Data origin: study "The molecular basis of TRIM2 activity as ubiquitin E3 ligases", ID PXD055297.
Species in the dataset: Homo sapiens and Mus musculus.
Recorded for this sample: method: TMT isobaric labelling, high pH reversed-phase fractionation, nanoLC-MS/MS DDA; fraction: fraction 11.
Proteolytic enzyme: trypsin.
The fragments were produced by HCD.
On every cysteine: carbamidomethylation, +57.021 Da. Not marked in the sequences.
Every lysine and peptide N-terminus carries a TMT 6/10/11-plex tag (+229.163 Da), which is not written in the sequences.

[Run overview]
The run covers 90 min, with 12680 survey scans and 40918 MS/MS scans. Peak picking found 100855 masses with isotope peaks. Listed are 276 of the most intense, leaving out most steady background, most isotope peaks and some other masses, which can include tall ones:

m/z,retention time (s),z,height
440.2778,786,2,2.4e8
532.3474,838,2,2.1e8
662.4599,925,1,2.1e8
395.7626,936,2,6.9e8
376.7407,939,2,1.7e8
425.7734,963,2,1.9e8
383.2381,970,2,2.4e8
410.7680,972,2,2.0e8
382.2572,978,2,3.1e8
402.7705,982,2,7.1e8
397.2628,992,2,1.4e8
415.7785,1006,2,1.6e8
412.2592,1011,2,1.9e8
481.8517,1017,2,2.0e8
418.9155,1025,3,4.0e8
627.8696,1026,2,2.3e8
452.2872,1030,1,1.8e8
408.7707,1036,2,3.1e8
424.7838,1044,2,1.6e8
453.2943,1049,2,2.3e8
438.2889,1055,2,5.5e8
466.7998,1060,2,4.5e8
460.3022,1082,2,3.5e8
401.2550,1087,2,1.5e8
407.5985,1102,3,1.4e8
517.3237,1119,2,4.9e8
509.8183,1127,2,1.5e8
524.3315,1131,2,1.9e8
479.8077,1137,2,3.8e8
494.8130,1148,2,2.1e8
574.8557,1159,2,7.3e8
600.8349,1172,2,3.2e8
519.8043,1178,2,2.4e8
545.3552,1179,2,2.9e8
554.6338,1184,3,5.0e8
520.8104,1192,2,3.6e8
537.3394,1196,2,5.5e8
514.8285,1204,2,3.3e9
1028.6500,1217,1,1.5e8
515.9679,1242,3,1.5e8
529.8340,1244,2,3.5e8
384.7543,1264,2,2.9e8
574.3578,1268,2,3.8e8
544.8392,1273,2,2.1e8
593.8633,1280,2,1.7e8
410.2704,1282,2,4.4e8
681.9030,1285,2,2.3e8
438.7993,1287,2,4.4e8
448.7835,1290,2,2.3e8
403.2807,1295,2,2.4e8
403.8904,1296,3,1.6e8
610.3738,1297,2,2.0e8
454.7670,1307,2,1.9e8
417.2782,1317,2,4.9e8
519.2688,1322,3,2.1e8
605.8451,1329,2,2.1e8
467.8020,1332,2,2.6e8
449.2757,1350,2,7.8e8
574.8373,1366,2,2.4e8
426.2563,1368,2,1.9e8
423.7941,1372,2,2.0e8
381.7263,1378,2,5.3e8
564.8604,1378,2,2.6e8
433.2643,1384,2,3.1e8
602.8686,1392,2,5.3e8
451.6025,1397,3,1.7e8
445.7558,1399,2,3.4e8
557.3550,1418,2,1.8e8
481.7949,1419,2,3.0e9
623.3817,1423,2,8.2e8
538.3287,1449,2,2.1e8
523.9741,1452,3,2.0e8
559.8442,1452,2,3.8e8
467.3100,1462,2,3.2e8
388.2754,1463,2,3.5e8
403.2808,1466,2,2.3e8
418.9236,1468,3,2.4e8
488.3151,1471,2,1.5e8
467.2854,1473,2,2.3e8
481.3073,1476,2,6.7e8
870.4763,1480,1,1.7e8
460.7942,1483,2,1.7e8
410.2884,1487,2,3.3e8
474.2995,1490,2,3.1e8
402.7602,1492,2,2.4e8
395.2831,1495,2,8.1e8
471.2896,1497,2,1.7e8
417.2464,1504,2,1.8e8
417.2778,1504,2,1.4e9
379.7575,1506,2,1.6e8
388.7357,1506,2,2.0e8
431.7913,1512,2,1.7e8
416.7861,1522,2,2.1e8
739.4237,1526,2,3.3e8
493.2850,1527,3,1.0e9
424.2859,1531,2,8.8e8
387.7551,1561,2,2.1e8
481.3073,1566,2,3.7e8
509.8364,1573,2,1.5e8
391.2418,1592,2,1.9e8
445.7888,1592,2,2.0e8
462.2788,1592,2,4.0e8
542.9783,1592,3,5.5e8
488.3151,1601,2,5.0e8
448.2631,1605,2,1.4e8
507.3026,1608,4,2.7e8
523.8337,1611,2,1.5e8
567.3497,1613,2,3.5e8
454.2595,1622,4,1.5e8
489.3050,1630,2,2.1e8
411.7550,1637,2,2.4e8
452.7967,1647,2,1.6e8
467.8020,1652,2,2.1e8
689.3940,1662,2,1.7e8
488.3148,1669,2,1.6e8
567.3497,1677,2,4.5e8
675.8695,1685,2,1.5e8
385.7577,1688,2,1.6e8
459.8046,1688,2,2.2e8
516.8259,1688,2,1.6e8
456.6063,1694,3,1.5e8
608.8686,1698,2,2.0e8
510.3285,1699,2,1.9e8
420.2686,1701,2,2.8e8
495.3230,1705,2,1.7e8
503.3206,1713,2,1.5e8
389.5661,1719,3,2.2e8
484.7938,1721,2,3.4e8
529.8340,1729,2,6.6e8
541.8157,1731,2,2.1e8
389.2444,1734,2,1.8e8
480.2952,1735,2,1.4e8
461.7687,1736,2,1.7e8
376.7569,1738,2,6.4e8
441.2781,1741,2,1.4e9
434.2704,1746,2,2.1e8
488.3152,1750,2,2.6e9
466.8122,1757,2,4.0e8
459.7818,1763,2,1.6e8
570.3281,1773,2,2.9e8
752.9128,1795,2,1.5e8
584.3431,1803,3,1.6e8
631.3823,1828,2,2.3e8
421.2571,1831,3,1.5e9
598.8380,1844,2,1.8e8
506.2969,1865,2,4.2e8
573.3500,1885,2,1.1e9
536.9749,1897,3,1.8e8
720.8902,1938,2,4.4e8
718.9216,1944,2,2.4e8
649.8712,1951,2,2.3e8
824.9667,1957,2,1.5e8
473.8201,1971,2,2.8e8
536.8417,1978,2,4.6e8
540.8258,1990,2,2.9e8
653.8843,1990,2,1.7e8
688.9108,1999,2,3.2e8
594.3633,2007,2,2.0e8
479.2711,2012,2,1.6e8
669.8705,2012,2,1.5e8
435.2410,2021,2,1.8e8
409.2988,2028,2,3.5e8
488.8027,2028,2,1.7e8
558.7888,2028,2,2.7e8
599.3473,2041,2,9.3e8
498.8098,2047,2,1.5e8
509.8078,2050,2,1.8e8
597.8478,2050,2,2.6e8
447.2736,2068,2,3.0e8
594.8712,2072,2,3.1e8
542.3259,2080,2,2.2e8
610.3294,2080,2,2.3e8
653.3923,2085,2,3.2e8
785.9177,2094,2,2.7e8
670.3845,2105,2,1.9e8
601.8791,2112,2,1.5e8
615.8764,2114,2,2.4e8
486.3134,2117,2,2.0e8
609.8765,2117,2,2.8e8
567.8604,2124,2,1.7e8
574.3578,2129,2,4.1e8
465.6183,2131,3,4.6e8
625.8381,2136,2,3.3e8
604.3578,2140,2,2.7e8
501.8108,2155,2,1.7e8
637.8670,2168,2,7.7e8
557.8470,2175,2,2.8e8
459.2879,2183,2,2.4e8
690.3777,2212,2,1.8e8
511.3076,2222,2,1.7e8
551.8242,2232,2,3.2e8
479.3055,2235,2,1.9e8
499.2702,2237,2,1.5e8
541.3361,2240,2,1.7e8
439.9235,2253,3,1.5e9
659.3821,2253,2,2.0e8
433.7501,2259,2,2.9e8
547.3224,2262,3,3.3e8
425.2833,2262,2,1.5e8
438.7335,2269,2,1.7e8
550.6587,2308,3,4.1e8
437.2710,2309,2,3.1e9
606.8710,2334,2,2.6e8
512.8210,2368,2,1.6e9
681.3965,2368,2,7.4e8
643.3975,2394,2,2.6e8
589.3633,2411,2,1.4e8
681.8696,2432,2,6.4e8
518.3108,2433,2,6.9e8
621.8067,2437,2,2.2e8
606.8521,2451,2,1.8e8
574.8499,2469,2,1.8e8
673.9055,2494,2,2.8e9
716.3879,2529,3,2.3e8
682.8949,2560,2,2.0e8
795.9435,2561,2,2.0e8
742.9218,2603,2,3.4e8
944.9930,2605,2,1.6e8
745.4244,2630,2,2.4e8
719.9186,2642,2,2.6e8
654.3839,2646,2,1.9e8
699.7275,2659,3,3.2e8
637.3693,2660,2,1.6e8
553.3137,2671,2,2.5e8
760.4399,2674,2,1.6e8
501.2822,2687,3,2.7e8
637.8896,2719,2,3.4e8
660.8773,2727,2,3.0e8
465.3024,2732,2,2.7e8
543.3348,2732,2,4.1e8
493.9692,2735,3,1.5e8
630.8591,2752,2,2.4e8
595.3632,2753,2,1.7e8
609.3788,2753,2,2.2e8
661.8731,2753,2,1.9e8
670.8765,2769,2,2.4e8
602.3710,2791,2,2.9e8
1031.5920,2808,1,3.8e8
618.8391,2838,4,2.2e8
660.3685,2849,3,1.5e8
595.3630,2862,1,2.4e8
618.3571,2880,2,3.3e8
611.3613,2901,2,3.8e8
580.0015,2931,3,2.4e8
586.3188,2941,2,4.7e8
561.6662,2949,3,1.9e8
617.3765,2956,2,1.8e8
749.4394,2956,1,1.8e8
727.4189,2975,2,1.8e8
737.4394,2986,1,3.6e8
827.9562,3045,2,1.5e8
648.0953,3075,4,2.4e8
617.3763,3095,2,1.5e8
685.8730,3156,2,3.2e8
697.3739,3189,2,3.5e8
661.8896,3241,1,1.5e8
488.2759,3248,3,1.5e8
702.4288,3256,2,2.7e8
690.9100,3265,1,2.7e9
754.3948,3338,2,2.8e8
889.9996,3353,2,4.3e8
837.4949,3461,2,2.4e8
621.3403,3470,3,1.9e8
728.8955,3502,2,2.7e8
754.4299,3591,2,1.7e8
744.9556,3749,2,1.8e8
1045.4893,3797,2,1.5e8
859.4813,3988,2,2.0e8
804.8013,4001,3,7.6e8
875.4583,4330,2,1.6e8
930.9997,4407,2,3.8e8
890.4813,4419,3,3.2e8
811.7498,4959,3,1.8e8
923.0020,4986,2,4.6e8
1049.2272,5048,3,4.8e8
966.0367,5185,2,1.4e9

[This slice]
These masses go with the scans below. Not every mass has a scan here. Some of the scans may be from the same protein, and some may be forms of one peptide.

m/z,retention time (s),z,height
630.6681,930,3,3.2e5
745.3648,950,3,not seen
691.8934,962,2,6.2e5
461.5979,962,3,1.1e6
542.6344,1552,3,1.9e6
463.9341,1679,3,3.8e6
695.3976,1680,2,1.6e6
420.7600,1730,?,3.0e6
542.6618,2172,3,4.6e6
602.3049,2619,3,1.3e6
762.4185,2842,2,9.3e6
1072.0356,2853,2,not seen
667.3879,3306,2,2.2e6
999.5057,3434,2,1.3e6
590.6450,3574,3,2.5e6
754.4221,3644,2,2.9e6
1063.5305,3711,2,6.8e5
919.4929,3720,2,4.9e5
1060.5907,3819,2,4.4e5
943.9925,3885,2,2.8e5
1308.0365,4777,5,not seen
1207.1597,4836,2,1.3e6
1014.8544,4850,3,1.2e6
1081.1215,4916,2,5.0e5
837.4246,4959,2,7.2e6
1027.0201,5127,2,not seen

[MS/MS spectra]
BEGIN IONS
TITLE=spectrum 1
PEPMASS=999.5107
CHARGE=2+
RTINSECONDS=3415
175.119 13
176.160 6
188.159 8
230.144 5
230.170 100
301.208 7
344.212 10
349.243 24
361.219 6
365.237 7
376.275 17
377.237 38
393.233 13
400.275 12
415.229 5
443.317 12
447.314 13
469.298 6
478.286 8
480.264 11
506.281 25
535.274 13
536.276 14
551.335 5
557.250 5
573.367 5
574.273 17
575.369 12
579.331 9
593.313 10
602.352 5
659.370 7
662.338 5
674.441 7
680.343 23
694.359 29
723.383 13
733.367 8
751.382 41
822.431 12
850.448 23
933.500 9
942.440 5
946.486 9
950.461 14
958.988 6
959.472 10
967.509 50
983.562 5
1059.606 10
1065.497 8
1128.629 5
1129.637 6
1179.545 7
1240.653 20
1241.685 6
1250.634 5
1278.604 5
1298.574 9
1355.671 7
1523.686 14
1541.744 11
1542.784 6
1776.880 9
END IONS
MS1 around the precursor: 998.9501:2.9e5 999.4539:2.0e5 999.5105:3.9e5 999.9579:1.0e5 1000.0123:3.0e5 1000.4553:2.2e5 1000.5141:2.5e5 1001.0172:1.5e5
Proposed peptides:
1) YSVDQENNVM[Oxidation]VLVSR, probability 0.99
From: StAR-related lipid transfer protein 7, mitochondrial (Stard7, Q8R1R3)
Identified fragments:
mz,ion
175.119,y(1)
361.219,y(3)
573.367,y(5)
933.500,y(8)
393.233,b(1)
480.264,b(2)
579.331,b(3)
694.359,b(4)
1065.497,b(7)
1179.545,b(8)
1278.604,b(9)
983.562,y(9)-CH4SO
1240.653,y(11)-CH4SO
365.237,a(1)
551.335,a(3)
967.509,precursor-CH4SO++
230.170,intact tag

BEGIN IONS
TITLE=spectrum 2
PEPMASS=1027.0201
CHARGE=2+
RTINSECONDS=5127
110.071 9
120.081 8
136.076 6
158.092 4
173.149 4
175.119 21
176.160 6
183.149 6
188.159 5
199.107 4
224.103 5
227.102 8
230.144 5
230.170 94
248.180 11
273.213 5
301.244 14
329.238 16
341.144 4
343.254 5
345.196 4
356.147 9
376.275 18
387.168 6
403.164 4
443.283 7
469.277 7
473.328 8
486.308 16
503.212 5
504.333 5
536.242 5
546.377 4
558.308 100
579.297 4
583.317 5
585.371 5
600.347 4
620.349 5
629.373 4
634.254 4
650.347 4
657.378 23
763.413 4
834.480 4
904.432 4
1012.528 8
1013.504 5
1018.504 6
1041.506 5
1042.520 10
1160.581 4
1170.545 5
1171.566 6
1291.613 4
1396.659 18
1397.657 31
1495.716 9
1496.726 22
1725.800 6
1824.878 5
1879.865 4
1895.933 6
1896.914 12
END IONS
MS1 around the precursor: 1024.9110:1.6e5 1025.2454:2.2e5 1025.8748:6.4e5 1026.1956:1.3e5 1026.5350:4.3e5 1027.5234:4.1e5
Proposed peptides:
1) VNDVPEEFMYNPLTR, probability 0.99
From: Protein transport protein Sec24A (Sec24a, Q3U2P1) (or a close relative)
Identified fragments:
mz,ion
175.119,y(1)
486.308,y(4)
600.347,y(5)
763.413,y(6)
1041.506,y(8)
1170.545,y(9)
1396.659,y(11)
1495.716,y(12)
329.238,b(1)
443.283,b(2)
558.308,b(3)
657.378,b(4)
1012.528,b(7)
158.092,y(1)-NH3
469.277,y(4)-NH3
583.317,y(5)-NH3
301.244,a(1)
1018.504,precursor-NH3++
199.107,internal PE-CO
227.102,internal PE
356.147,internal PEE
503.212,internal PEEF
634.254,internal PEEFM
120.081,Imm-F
136.076,Imm-Y
230.170,intact tag

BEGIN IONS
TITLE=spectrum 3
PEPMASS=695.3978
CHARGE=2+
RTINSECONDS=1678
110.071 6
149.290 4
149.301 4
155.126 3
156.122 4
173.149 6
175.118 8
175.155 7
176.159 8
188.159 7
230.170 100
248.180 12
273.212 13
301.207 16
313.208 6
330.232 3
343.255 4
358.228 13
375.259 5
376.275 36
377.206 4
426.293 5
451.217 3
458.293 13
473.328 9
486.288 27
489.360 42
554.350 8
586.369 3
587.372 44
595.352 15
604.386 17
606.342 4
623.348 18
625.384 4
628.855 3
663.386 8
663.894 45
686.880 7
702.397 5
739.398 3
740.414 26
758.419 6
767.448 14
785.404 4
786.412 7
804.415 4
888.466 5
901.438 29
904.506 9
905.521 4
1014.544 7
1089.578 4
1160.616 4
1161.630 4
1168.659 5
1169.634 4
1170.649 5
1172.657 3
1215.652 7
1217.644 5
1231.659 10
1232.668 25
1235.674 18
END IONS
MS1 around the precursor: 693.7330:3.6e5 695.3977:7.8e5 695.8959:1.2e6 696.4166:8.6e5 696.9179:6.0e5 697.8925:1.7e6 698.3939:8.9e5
Proposed peptides:
1) AGQHYDLK, probability 0.99
From: Transcription factor SPT20 homolog (Supt20h, Q7TT00)
Identified fragments:
mz,ion
376.275,y(1)
489.360,y(2)
604.386,y(3)
767.448,y(4)
904.506,y(5)
1089.578,y(7)
301.207,b(1)
358.228,b(2)
486.288,b(3)
623.348,b(4)
786.412,b(5)
901.438,b(6)
451.217,b(6)++
586.369,y(3)-H2O
1014.544,y(6)-H2O
273.212,a(1)
330.232,a(2)
458.293,a(3)
595.352,a(4)
758.419,a(5)
686.880,precursor-NH3++
110.071,Imm-H
230.170,intact tag

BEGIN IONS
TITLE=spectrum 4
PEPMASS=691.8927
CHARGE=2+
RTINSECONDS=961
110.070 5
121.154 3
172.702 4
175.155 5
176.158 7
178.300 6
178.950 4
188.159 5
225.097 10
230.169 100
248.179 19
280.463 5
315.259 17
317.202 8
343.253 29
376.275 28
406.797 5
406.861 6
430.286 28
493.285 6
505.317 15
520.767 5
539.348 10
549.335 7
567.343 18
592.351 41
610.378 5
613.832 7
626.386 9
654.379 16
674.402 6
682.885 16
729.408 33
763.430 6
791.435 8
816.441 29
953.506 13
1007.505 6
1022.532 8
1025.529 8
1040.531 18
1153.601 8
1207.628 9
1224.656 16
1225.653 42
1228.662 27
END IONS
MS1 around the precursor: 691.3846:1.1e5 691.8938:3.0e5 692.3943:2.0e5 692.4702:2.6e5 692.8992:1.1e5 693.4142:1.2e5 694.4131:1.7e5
Proposed peptides:
1) LSHSHSEK, probability 0.99
From: Stromal interaction molecule 1 (Stim1, P70302)
Identified fragments:
mz,ion
376.275,y(1)
505.317,y(2)
592.351,y(3)
729.408,y(4)
816.441,y(5)
953.506,y(6)
1040.531,y(7)
520.767,y(7)++
343.253,b(1)
430.286,b(2)
567.343,b(3)
654.379,b(4)
791.435,b(5)
1007.505,b(7)
1022.532,y(7)-H2O
549.335,b(3)-H2O
315.259,a(1)
539.348,a(3)
626.386,a(4)
682.885,precursor-H2O++
225.097,internal SH
110.070,Imm-H
230.169,intact tag

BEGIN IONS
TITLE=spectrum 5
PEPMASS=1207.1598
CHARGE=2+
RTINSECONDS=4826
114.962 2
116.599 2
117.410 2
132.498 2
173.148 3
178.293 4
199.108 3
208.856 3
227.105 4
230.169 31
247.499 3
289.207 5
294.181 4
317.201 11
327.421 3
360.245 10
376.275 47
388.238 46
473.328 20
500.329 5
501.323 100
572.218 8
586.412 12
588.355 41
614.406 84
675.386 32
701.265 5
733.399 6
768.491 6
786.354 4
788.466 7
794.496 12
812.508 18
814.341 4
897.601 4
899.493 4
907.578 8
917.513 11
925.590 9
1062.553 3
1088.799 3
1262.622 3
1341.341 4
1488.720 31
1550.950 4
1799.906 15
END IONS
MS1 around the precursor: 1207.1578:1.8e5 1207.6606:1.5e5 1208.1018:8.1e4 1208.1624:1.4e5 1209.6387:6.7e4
Proposed peptides:
1) SALLPTIPETEDEISPDK, probability 0.99
From: Protein cereblon (Crbn, Q8C7D2)
Identified fragments:
mz,ion
376.275,y(1)
588.355,y(3)
675.386,y(4)
788.466,y(5)
917.513,y(6)
1262.622,y(9)
1488.720,y(11)
1799.906,y(14)
317.201,b(1)
388.238,b(2)
501.323,b(3)
614.406,b(4)
812.508,b(6)
925.590,b(7)
899.493,y(6)-H2O
794.496,b(6)-H2O
907.578,b(7)-H2O
289.207,a(1)
360.245,a(2)
473.328,a(3)
586.412,a(4)
897.601,a(7)
199.108,internal PT
572.218,internal PETED
701.265,internal PETEDE
230.169,intact tag

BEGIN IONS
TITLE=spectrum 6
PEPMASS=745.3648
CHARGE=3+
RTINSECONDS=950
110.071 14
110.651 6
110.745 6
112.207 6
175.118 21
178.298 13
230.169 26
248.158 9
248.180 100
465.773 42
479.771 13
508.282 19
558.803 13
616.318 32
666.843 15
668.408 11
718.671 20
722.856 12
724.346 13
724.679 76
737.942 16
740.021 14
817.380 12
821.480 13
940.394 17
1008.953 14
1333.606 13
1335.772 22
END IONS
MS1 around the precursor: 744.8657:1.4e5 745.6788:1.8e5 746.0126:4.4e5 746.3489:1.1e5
Proposed peptides: unknown

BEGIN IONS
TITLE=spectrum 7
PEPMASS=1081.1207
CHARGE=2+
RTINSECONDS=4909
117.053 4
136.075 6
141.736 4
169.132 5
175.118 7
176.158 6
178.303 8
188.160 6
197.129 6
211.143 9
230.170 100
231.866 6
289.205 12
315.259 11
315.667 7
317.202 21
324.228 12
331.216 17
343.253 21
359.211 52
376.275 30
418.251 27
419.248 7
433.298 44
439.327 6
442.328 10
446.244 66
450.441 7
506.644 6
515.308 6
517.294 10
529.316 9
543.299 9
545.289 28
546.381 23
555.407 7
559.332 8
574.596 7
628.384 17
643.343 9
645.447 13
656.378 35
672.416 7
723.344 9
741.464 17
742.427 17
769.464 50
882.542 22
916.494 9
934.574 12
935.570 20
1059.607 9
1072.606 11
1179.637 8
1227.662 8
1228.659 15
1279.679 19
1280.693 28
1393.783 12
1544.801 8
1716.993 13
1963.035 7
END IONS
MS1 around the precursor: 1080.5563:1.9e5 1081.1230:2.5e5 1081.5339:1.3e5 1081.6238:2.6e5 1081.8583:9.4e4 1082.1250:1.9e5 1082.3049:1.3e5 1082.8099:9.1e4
Proposed peptides:
1) SEPLLITEDSTTVLGK, probability 0.99
From: Protocadherin gamma A11 (Pcdhga11, Q91XY8)
Identified fragments:
mz,ion
376.275,y(1)
433.298,y(2)
546.381,y(3)
645.447,y(4)
934.574,y(7)
1279.679,y(10)
317.202,b(1)
446.244,b(2)
543.299,b(3)
656.378,b(4)
769.464,b(5)
882.542,b(6)
1227.662,b(9)
289.205,a(1)
418.251,a(2)
515.308,a(3)
628.384,a(4)
741.464,a(5)
1072.606,precursor-NH3++
211.143,internal PL
324.228,internal PLL
230.170,intact tag
1280.693,y(10) 13C

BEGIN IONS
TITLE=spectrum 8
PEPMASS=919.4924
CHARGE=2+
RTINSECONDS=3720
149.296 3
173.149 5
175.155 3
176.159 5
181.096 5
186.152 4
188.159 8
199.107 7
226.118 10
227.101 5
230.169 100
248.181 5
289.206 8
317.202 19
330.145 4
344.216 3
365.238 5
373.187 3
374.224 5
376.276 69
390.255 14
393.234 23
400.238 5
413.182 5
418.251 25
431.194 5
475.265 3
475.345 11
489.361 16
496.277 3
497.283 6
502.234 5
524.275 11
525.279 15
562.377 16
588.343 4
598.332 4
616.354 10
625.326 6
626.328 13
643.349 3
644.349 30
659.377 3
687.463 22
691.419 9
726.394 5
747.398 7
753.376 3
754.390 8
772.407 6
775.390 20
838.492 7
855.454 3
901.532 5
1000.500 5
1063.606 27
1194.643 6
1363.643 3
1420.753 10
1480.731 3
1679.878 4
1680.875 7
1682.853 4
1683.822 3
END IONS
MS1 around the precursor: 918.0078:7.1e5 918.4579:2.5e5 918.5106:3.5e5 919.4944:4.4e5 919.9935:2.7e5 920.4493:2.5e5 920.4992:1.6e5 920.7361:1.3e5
Proposed peptides:
1) STPEMPQFESVK, probability 0.99
From: Band 4.1-like protein 1 (Epb41l1, Q9Z2H5)
Identified fragments:
mz,ion
376.276,y(1)
475.345,y(2)
562.377,y(3)
691.419,y(4)
838.492,y(5)
1063.606,y(7)
1194.643,y(8)
1420.753,y(10)
317.202,b(1)
418.251,b(2)
644.349,b(4)
775.390,b(5)
1000.500,b(7)
1363.643,b(10)
475.265,y(6)-NH3++
400.238,b(2)-H2O
289.206,a(1)
390.255,a(2)
616.354,a(4)
747.398,a(5)
181.096,internal TP-H2O
199.107,internal TP
226.118,internal PQ
227.101,internal PE
373.187,internal PQF
502.234,internal PQFE
230.169,intact tag

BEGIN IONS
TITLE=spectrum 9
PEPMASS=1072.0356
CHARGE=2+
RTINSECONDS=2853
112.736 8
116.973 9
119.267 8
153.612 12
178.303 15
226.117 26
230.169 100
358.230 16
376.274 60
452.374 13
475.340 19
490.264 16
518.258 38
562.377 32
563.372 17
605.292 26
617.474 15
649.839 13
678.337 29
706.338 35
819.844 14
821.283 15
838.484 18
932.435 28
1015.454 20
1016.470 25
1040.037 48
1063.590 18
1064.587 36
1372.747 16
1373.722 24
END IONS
Proposed peptides:
1) GACSTPEM[Oxidation]PQFESVK via the M+1 peak, probability 0.99
From: Band 4.1-like protein 1 (Epb41l1, Q9Z2H5)
Identified fragments:
mz,ion
376.274,y(1)
475.340,y(2)
562.377,y(3)
838.484,y(5)
1063.590,y(7)
358.230,b(2)
518.258,b(3)
605.292,b(4)
706.338,b(5)
932.435,b(7)
490.264,a(3)
230.169,intact tag
1064.587,y(7) 13C

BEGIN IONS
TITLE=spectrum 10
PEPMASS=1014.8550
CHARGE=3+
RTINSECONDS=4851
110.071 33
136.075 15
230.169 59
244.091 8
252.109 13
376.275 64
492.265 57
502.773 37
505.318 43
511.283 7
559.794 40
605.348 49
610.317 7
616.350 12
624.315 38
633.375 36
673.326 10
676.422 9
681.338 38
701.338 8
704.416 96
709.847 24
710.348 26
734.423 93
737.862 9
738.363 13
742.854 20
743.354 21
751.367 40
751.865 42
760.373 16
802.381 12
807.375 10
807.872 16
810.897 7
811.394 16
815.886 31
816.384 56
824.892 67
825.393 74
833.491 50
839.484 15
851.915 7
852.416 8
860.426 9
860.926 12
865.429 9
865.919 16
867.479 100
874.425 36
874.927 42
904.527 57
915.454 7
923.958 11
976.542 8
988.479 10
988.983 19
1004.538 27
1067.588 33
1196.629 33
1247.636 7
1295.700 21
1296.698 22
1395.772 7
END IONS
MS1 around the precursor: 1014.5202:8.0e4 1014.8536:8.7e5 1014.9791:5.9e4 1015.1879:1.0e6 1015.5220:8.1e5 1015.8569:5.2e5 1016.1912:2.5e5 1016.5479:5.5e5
Proposed peptides:
1) FDLVYHNENGTEVVEYAVTQEK, probability 0.99
From: Coilin (Coil, Q5SU73)
Identified fragments:
mz,ion
376.275,y(1)
505.318,y(2)
633.375,y(3)
734.423,y(4)
833.491,y(5)
904.527,y(6)
1067.588,y(7)
1196.629,y(8)
1295.700,y(9)
492.265,b(2)
605.348,b(3)
704.416,b(4)
867.479,b(5)
1004.538,b(6)
502.773,b(6)++
559.794,b(7)++
624.315,b(8)++
681.338,b(9)++
709.847,b(10)++
760.373,b(11)++
824.892,b(12)++
874.425,b(13)++
923.958,b(14)++
988.479,b(15)++
616.350,y(3)-NH3
701.338,b(10)-NH3++
751.367,b(11)-H2O++
751.865,b(11)-NH3++
815.886,b(12)-H2O++
816.384,b(12)-NH3++
865.429,b(13)-H2O++
865.919,b(13)-NH3++
915.454,b(14)-NH3++
676.422,a(4)
839.484,a(5)
976.542,a(6)
244.091,internal NE
252.109,internal HN
110.071,Imm-H
136.075,Imm-Y
230.169,intact tag
710.348,b(10)++ 13C
825.393,b(12)++ 13C
874.927,b(13)++ 13C
988.983,b(15)++ 13C
1296.698,y(9) 13C

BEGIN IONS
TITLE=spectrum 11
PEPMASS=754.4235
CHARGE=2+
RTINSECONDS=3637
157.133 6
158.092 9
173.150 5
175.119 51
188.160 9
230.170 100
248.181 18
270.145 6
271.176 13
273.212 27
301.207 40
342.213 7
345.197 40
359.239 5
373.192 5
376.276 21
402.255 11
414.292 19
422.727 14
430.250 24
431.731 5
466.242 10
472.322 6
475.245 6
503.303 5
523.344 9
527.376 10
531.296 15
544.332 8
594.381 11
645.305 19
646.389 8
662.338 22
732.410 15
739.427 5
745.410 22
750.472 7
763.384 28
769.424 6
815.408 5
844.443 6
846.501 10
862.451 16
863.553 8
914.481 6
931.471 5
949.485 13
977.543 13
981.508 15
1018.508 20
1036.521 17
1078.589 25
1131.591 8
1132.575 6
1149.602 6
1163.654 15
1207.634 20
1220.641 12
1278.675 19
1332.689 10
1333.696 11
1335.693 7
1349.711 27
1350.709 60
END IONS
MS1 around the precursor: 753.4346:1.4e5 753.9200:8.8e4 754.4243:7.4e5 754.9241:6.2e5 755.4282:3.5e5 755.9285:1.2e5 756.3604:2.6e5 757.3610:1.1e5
Proposed peptides:
1) AETMTVSSLAIR, probability 0.99
From: Band 4.1-like protein 1 (Epb41l1, Q9Z2H5)
Identified fragments:
mz,ion
175.119,y(1)
359.239,y(3)
472.322,y(4)
646.389,y(6)
846.501,y(8)
977.543,y(9)
1078.589,y(10)
1207.634,y(11)
301.207,b(1)
430.250,b(2)
531.296,b(3)
662.338,b(4)
763.384,b(5)
862.451,b(6)
949.485,b(7)
1036.521,b(8)
1149.602,b(9)
1220.641,b(10)
158.092,y(1)-NH3
271.176,y(2)-NH3
342.213,y(3)-NH3
844.443,b(6)-H2O
931.471,b(7)-H2O
1018.508,b(8)-H2O
1131.591,b(9)-H2O
273.212,a(1)
402.255,a(2)
503.303,a(3)
745.410,precursor-H2O++
230.170,intact tag

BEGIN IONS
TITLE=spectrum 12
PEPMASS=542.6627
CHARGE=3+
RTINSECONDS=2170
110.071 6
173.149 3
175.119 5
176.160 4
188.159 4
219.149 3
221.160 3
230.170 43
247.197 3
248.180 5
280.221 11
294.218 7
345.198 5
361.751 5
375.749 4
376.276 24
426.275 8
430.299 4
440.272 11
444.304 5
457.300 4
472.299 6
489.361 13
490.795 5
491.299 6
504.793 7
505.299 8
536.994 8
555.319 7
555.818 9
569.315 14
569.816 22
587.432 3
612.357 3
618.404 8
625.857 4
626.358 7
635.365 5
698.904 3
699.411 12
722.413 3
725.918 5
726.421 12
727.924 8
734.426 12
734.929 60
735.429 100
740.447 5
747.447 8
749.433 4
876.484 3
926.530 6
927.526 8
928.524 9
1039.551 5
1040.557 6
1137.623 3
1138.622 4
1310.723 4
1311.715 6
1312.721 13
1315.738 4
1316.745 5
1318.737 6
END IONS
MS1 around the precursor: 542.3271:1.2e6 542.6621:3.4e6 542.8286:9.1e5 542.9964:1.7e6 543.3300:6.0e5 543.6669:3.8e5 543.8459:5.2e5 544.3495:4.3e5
Proposed peptides:
1) KEYEELK, probability 0.90
From: GDP-fucose protein O-fucosyltransferase 2 (POFUT2, Q9Y2G5, Homo sapiens) (or a close relative)
Identified fragments:
mz,ion
376.276,y(1)
489.361,y(2)
618.404,y(3)
747.447,y(4)
1039.551,y(6)
587.432,b(1)
294.218,b(1)++
440.272,b(3)++
504.793,b(4)++
1137.623,b(5)
569.315,b(5)++
625.857,b(6)++
230.170,intact tag
505.299,b(4)++ 13C
1040.557,y(6) 13C
1138.622,b(5) 13C

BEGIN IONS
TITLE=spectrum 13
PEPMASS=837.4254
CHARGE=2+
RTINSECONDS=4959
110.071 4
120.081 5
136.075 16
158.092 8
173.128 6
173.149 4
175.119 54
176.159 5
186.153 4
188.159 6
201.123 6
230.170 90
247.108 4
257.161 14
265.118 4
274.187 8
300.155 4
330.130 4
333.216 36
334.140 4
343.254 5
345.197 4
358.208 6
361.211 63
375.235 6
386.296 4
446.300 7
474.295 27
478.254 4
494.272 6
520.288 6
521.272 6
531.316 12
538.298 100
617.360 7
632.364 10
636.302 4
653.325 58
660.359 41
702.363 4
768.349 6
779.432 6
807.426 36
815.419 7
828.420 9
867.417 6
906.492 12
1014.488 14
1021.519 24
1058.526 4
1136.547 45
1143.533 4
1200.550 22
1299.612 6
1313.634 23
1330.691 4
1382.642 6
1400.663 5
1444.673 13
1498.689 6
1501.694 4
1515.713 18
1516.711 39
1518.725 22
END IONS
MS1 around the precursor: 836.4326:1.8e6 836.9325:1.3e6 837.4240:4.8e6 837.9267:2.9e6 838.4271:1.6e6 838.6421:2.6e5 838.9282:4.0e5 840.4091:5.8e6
Proposed peptides:
1) MLGEFVDDYTVR, probability 0.99
From: 26S proteasome non-ATPase regulatory subunit 14 (Psmd14, O35593)
Identified fragments:
mz,ion
175.119,y(1)
274.187,y(2)
375.235,y(3)
538.298,y(4)
653.325,y(5)
768.349,y(6)
867.417,y(7)
1014.488,y(8)
1143.533,y(9)
1200.550,y(10)
1313.634,y(11)
361.211,b(1)
474.295,b(2)
531.316,b(3)
660.359,b(4)
807.426,b(5)
906.492,b(6)
1021.519,b(7)
1136.547,b(8)
1299.612,b(9)
1400.663,b(10)
158.092,y(1)-NH3
257.161,y(2)-NH3
358.208,y(3)-NH3
520.288,y(4)-H2O
521.272,y(4)-NH3
636.302,y(5)-NH3
1382.642,b(10)-H2O
333.216,a(1)
446.300,a(2)
632.364,a(4)
779.432,a(5)
828.420,precursor-H2O++
173.128,internal TV-CO
201.123,internal TV
247.108,internal YT-H2O
265.118,internal YT
300.155,internal LGE
330.130,internal VDD
334.140,internal GEF
120.081,Imm-F
136.075,Imm-Y
230.170,intact tag

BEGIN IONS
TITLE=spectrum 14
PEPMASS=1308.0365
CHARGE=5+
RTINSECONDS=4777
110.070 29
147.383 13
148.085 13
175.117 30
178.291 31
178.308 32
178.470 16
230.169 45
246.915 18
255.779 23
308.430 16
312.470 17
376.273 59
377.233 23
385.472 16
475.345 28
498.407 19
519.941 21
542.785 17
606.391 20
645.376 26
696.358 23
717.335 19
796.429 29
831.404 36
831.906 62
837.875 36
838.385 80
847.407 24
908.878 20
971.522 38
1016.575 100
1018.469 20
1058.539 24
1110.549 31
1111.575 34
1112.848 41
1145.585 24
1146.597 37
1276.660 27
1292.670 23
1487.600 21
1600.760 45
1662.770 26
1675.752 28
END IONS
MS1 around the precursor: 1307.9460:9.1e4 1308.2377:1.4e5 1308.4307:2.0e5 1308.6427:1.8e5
Proposed peptides: unidentified

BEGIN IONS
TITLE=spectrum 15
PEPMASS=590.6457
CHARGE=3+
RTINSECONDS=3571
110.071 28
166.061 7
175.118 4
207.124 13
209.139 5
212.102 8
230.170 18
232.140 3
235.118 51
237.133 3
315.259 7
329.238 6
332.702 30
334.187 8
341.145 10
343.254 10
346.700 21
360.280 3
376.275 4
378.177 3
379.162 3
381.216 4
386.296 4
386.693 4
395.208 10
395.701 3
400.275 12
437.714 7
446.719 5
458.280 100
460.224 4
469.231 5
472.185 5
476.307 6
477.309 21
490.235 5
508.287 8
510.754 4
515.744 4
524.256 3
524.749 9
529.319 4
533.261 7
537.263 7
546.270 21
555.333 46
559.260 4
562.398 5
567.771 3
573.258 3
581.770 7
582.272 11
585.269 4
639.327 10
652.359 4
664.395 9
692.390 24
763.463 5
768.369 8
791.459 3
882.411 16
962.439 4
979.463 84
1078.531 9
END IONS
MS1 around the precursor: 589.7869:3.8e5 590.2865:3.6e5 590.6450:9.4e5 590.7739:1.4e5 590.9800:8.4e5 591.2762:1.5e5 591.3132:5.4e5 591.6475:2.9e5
Proposed peptides:
1) IDPHVPNEMLYGR, probability 0.99
From: Glutathione S-transferase LANCL1 (Lancl1, O89112)
Identified fragments:
mz,ion
175.118,y(1)
232.140,y(2)
508.287,y(4)
639.327,y(5)
768.369,y(6)
882.411,y(7)
979.463,y(8)
490.235,y(8)++
1078.531,y(9)
343.254,b(1)
458.280,b(2)
555.333,b(3)
692.390,b(4)
346.700,b(4)++
791.459,b(5)
378.177,y(3)-NH3
962.439,y(8)-NH3
315.259,a(1)
664.395,a(4)
763.463,a(5)
207.124,internal PH-CO
209.139,internal HV-CO
212.102,internal PN
235.118,internal PH
237.133,internal HV
334.187,internal PHV
341.145,internal PNE
472.185,internal PNEM
585.269,internal PNEML
110.071,Imm-H
230.170,intact tag

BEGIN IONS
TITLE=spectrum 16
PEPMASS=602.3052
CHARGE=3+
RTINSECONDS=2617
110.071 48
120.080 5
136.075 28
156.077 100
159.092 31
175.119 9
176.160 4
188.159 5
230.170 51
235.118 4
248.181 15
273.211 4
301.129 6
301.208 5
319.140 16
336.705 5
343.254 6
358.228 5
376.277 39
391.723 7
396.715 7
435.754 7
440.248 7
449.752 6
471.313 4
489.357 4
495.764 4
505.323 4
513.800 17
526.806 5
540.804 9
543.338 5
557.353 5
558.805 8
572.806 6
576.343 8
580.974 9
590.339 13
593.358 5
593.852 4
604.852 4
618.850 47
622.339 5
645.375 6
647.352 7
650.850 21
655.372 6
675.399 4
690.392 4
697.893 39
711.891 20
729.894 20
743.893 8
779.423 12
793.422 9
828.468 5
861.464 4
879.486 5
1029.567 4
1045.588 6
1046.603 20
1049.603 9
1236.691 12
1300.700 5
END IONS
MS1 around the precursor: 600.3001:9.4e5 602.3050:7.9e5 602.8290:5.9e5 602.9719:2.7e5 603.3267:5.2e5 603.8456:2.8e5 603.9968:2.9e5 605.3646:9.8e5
Proposed peptides:
1) QTGRPEM[Oxidation]VVGWYH, probability 0.99
From: 26S proteasome non-ATPase regulatory subunit 14 (Psmd14, O35593)
Identified fragments:
mz,ion
156.077,y(1)
319.140,y(2)
358.228,b(1)
336.705,b(4)++
449.752,b(6)++
572.806,b(8)++
622.339,b(9)++
1300.700,b(10)
650.850,b(10)++
743.893,b(11)++
301.129,y(2)-H2O
655.372,b(4)-NH3
1236.691,b(10)-CH4SO
580.974,precursor-CH4SO+++
110.071,Imm-H
136.075,Imm-Y
159.092,Imm-W
230.170,intact tag

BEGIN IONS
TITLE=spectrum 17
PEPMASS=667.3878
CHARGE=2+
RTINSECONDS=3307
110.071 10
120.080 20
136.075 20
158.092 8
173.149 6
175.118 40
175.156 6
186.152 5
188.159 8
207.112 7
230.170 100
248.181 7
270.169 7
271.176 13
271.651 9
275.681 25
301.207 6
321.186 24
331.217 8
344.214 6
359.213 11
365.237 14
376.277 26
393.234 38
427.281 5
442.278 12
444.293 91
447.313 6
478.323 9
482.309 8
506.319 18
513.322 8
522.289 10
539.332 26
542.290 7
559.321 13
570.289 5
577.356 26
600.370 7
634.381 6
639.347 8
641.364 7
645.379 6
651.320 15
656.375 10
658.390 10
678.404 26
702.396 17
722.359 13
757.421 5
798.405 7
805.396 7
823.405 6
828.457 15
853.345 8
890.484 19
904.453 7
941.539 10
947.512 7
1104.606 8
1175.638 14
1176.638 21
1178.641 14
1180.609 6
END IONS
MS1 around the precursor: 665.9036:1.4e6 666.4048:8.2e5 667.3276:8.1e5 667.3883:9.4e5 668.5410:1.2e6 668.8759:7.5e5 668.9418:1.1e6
Proposed peptides: no peptide assigned

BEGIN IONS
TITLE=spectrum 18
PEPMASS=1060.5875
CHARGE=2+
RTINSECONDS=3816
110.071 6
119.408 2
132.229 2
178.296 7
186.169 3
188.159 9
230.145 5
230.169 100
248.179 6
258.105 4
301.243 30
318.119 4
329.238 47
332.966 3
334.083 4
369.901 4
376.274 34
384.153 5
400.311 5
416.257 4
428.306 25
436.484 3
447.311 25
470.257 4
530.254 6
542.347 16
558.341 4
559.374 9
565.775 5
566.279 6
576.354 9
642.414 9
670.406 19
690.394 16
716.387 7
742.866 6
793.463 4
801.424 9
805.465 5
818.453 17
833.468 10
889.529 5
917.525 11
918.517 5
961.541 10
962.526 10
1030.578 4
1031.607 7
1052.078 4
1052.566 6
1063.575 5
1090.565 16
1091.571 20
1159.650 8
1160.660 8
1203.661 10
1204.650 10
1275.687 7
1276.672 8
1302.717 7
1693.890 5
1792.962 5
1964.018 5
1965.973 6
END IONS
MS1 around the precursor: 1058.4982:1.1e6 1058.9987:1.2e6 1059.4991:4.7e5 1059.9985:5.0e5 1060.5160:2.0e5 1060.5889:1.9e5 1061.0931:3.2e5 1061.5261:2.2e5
Proposed peptides:
1) VVNQYQELVQNEAK, probability 0.99
From: Transcription factor SPT20 homolog (Supt20h, Q7TT00)
Identified fragments:
mz,ion
376.274,y(1)
447.311,y(2)
576.354,y(3)
690.394,y(4)
818.453,y(5)
917.525,y(6)
1159.650,y(8)
329.238,b(1)
428.306,b(2)
542.347,b(3)
670.406,b(4)
833.468,b(5)
1090.565,b(7)
1203.661,b(8)
1302.717,b(9)
558.341,y(3)-H2O
801.424,y(5)-NH3
301.243,a(1)
400.311,a(2)
642.414,a(4)
1052.078,precursor-NH3++
258.105,internal QE
470.257,internal QELV
230.169,intact tag
1091.571,b(7) 13C
1160.660,y(8) 13C

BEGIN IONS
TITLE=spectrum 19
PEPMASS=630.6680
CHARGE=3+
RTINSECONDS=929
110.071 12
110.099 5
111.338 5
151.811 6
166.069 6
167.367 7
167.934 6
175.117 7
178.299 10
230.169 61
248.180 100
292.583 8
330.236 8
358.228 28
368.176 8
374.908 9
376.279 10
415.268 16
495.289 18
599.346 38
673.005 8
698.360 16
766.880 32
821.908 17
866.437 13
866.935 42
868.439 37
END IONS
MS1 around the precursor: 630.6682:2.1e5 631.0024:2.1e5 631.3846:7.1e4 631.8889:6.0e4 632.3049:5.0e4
Proposed peptides: no confident match

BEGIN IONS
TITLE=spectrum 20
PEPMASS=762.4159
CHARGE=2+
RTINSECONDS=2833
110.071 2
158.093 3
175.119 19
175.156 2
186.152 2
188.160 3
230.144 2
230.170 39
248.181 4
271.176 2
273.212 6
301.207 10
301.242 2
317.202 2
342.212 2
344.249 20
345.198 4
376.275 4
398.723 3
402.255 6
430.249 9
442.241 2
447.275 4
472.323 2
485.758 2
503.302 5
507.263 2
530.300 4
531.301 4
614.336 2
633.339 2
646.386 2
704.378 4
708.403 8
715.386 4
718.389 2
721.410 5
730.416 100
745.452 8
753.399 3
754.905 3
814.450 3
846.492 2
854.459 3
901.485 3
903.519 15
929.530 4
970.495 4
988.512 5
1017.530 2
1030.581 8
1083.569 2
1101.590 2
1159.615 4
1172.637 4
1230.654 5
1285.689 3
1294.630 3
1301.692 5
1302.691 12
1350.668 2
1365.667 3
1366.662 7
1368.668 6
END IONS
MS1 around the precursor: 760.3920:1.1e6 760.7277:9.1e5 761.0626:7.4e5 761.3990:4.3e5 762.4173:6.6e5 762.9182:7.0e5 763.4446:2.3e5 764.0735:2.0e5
Against scan 11, this peptide measures about 15.98 Da heavier. Shared peaks include that scan's b(1), b(2), b(3), y(1), y(4) and y(6).
Proposed peptides:
1) AETM[Oxidation]TVSSLAIR, probability 0.99
From: Band 4.1-like protein 1 (Epb41l1, Q9Z2H5)
Identified fragments:
mz,ion
175.119,y(1)
472.323,y(4)
646.386,y(6)
745.452,y(7)
301.207,b(1)
430.249,b(2)
531.301,b(3)
158.093,y(1)-NH3
271.176,y(2)-NH3
342.212,y(3)-NH3
1030.581,y(10)-CH4SO
614.336,b(4)-CH4SO
814.450,b(6)-CH4SO
901.485,b(7)-CH4SO
988.512,b(8)-CH4SO
1101.590,b(9)-CH4SO
1172.637,b(10)-CH4SO
273.212,a(1)
402.255,a(2)
503.302,a(3)
730.416,precursor-CH4SO++
230.170,intact tag

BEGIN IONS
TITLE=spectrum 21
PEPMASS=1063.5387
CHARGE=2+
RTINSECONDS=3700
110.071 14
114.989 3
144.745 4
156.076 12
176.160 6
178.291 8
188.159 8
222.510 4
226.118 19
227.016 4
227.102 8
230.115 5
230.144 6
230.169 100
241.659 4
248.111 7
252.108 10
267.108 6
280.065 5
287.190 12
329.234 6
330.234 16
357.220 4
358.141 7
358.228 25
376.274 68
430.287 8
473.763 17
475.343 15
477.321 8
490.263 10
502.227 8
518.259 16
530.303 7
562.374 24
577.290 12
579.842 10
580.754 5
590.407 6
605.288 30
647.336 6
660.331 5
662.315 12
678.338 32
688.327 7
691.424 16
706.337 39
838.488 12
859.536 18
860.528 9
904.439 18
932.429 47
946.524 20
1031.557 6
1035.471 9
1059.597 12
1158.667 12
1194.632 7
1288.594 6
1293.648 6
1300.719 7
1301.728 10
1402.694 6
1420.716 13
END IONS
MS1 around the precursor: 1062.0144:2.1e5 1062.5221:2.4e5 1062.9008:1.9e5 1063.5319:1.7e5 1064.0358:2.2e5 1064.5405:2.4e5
Against scan 8, this peptide measures about 288.09 Da heavier. Recurring here: that scan's y(1), y(2), y(3), y(4), y(5) and y(8). Shifted by that mass: scan 8's b(1) to 605.288 (b(4) here), b(2) to 706.337 (b(5) here), b(4) to 932.429 (b(7) here), b(7) to 1288.594 (b(10) here).
Proposed peptides:
1) GACSTPEMPQFESVK, probability 0.99
From: Band 4.1-like protein 1 (Epb41l1, Q9Z2H5)
Identified fragments:
mz,ion
376.274,y(1)
475.343,y(2)
562.374,y(3)
691.424,y(4)
838.488,y(5)
1194.632,y(8)
1420.716,y(10)
287.190,b(1)
358.228,b(2)
518.259,b(3)
605.288,b(4)
706.337,b(5)
932.429,b(7)
1288.594,b(10)
688.327,b(5)-H2O
330.234,a(2)
490.263,a(3)
678.338,a(5)
904.439,a(7)
226.118,internal PQ
227.102,internal PE
358.141,internal PEM
502.227,internal PQFE
230.169,intact tag

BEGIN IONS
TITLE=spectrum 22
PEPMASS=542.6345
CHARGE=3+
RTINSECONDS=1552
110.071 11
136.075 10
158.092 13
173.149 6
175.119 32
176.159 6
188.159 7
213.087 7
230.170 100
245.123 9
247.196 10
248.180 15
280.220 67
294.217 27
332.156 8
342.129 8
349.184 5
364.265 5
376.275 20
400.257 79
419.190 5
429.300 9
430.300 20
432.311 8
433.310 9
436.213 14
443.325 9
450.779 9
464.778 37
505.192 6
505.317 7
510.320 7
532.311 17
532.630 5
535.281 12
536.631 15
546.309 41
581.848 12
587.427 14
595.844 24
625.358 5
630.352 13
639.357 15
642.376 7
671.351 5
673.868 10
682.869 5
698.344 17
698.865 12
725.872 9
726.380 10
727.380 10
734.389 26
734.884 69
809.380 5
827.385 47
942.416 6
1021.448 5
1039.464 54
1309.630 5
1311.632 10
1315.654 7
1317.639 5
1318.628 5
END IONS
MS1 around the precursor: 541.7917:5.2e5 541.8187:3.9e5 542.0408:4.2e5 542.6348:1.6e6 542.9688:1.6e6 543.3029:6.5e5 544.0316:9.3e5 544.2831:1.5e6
Proposed peptides: no peptide assigned

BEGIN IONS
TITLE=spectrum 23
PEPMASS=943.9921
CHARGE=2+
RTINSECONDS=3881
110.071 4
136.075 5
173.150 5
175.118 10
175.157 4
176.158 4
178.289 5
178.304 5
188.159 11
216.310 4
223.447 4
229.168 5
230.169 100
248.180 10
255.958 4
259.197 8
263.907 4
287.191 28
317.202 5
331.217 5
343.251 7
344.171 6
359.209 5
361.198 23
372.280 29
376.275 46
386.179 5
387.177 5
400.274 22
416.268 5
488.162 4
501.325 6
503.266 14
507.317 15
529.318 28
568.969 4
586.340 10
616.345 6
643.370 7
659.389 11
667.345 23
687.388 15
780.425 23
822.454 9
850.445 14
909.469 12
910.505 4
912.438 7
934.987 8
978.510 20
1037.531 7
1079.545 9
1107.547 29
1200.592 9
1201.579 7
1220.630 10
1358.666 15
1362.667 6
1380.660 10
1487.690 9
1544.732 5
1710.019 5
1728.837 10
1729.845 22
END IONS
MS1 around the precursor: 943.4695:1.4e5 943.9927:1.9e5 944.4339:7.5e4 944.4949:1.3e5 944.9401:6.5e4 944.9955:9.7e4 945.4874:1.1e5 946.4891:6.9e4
Proposed peptides:
1) GIEGTYQELCMK, probability 0.99
From: Long-chain-fatty-acid--CoA ligase 6 (Acsl6, Q91WC3)
Identified fragments:
mz,ion
376.275,y(1)
507.317,y(2)
667.345,y(3)
780.425,y(4)
909.469,y(5)
1037.531,y(6)
1200.592,y(7)
1358.666,y(9)
1487.690,y(10)
287.191,b(1)
400.274,b(2)
529.318,b(3)
586.340,b(4)
687.388,b(5)
850.445,b(6)
978.510,b(7)
1107.547,b(8)
1220.630,b(9)
1380.660,b(10)
1362.667,b(10)-H2O
259.197,a(1)
372.280,a(2)
501.325,a(3)
659.389,a(5)
822.454,a(6)
934.987,precursor-H2O++
136.075,Imm-Y
230.169,intact tag

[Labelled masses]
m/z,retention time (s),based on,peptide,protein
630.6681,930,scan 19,unassigned,-
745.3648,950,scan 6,unassigned,-
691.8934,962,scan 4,LSHSHSEK,Stim1
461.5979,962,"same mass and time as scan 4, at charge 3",LSHSHSEK,Stim1
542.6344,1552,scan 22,unassigned,-
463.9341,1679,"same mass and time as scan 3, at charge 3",AGQHYDLK,Supt20h
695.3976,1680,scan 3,AGQHYDLK,Supt20h
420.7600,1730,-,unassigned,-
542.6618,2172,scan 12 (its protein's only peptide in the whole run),KEYEELK,POFUT2 (or a close relative) (rests on one peptide)
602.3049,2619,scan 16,QTGRPEM[Oxidation]VVGWYH,Psmd14
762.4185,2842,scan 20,AETM[Oxidation]TVSSLAIR,Epb41l1
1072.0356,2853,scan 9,GACSTPEM[Oxidation]PQFESVK via the M+1 peak,Epb41l1
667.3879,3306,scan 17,unassigned,-
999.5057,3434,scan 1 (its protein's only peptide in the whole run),YSVDQENNVM[Oxidation]VLVSR,Stard7 (rests on one peptide)
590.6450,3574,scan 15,IDPHVPNEMLYGR,Lancl1
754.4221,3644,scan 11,AETMTVSSLAIR,Epb41l1
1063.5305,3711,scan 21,GACSTPEMPQFESVK,Epb41l1
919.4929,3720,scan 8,STPEMPQFESVK,Epb41l1
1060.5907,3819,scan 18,VVNQYQELVQNEAK,Supt20h
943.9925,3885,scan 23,GIEGTYQELCMK,Acsl6
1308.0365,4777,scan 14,unassigned,-
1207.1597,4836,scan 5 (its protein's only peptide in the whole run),SALLPTIPETEDEISPDK,Crbn (rests on one peptide)
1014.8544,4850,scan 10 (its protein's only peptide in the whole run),FDLVYHNENGTEVVEYAVTQEK,Coil (rests on one peptide)
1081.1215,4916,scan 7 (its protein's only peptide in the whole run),SEPLLITEDSTTVLGK,Pcdhga11 (rests on one peptide)
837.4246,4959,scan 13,MLGEFVDDYTVR,Psmd14
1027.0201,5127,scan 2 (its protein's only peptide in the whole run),VNDVPEEFMYNPLTR,Sec24a (or a close relative) (rests on one peptide)

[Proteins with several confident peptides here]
- Scans 3 and 18: 2 peptides of Transcription factor SPT20 homolog (Supt20h, Q7TT00). These scans cover residues 275-282 and 405-418 of its 530 residues.
- Scans 8, 9, 11, 20 and 21: 3 peptides of Band 4.1-like protein 1 (Epb41l1, Q9Z2H5). These scans cover residues 681-707 of its 879 residues.
- Scans 13 and 16: 2 peptides of 26S proteasome non-ATPase regulatory subunit 14 (Psmd14, O35593). These scans cover residues 57-68 and 101-113 of its 310 residues.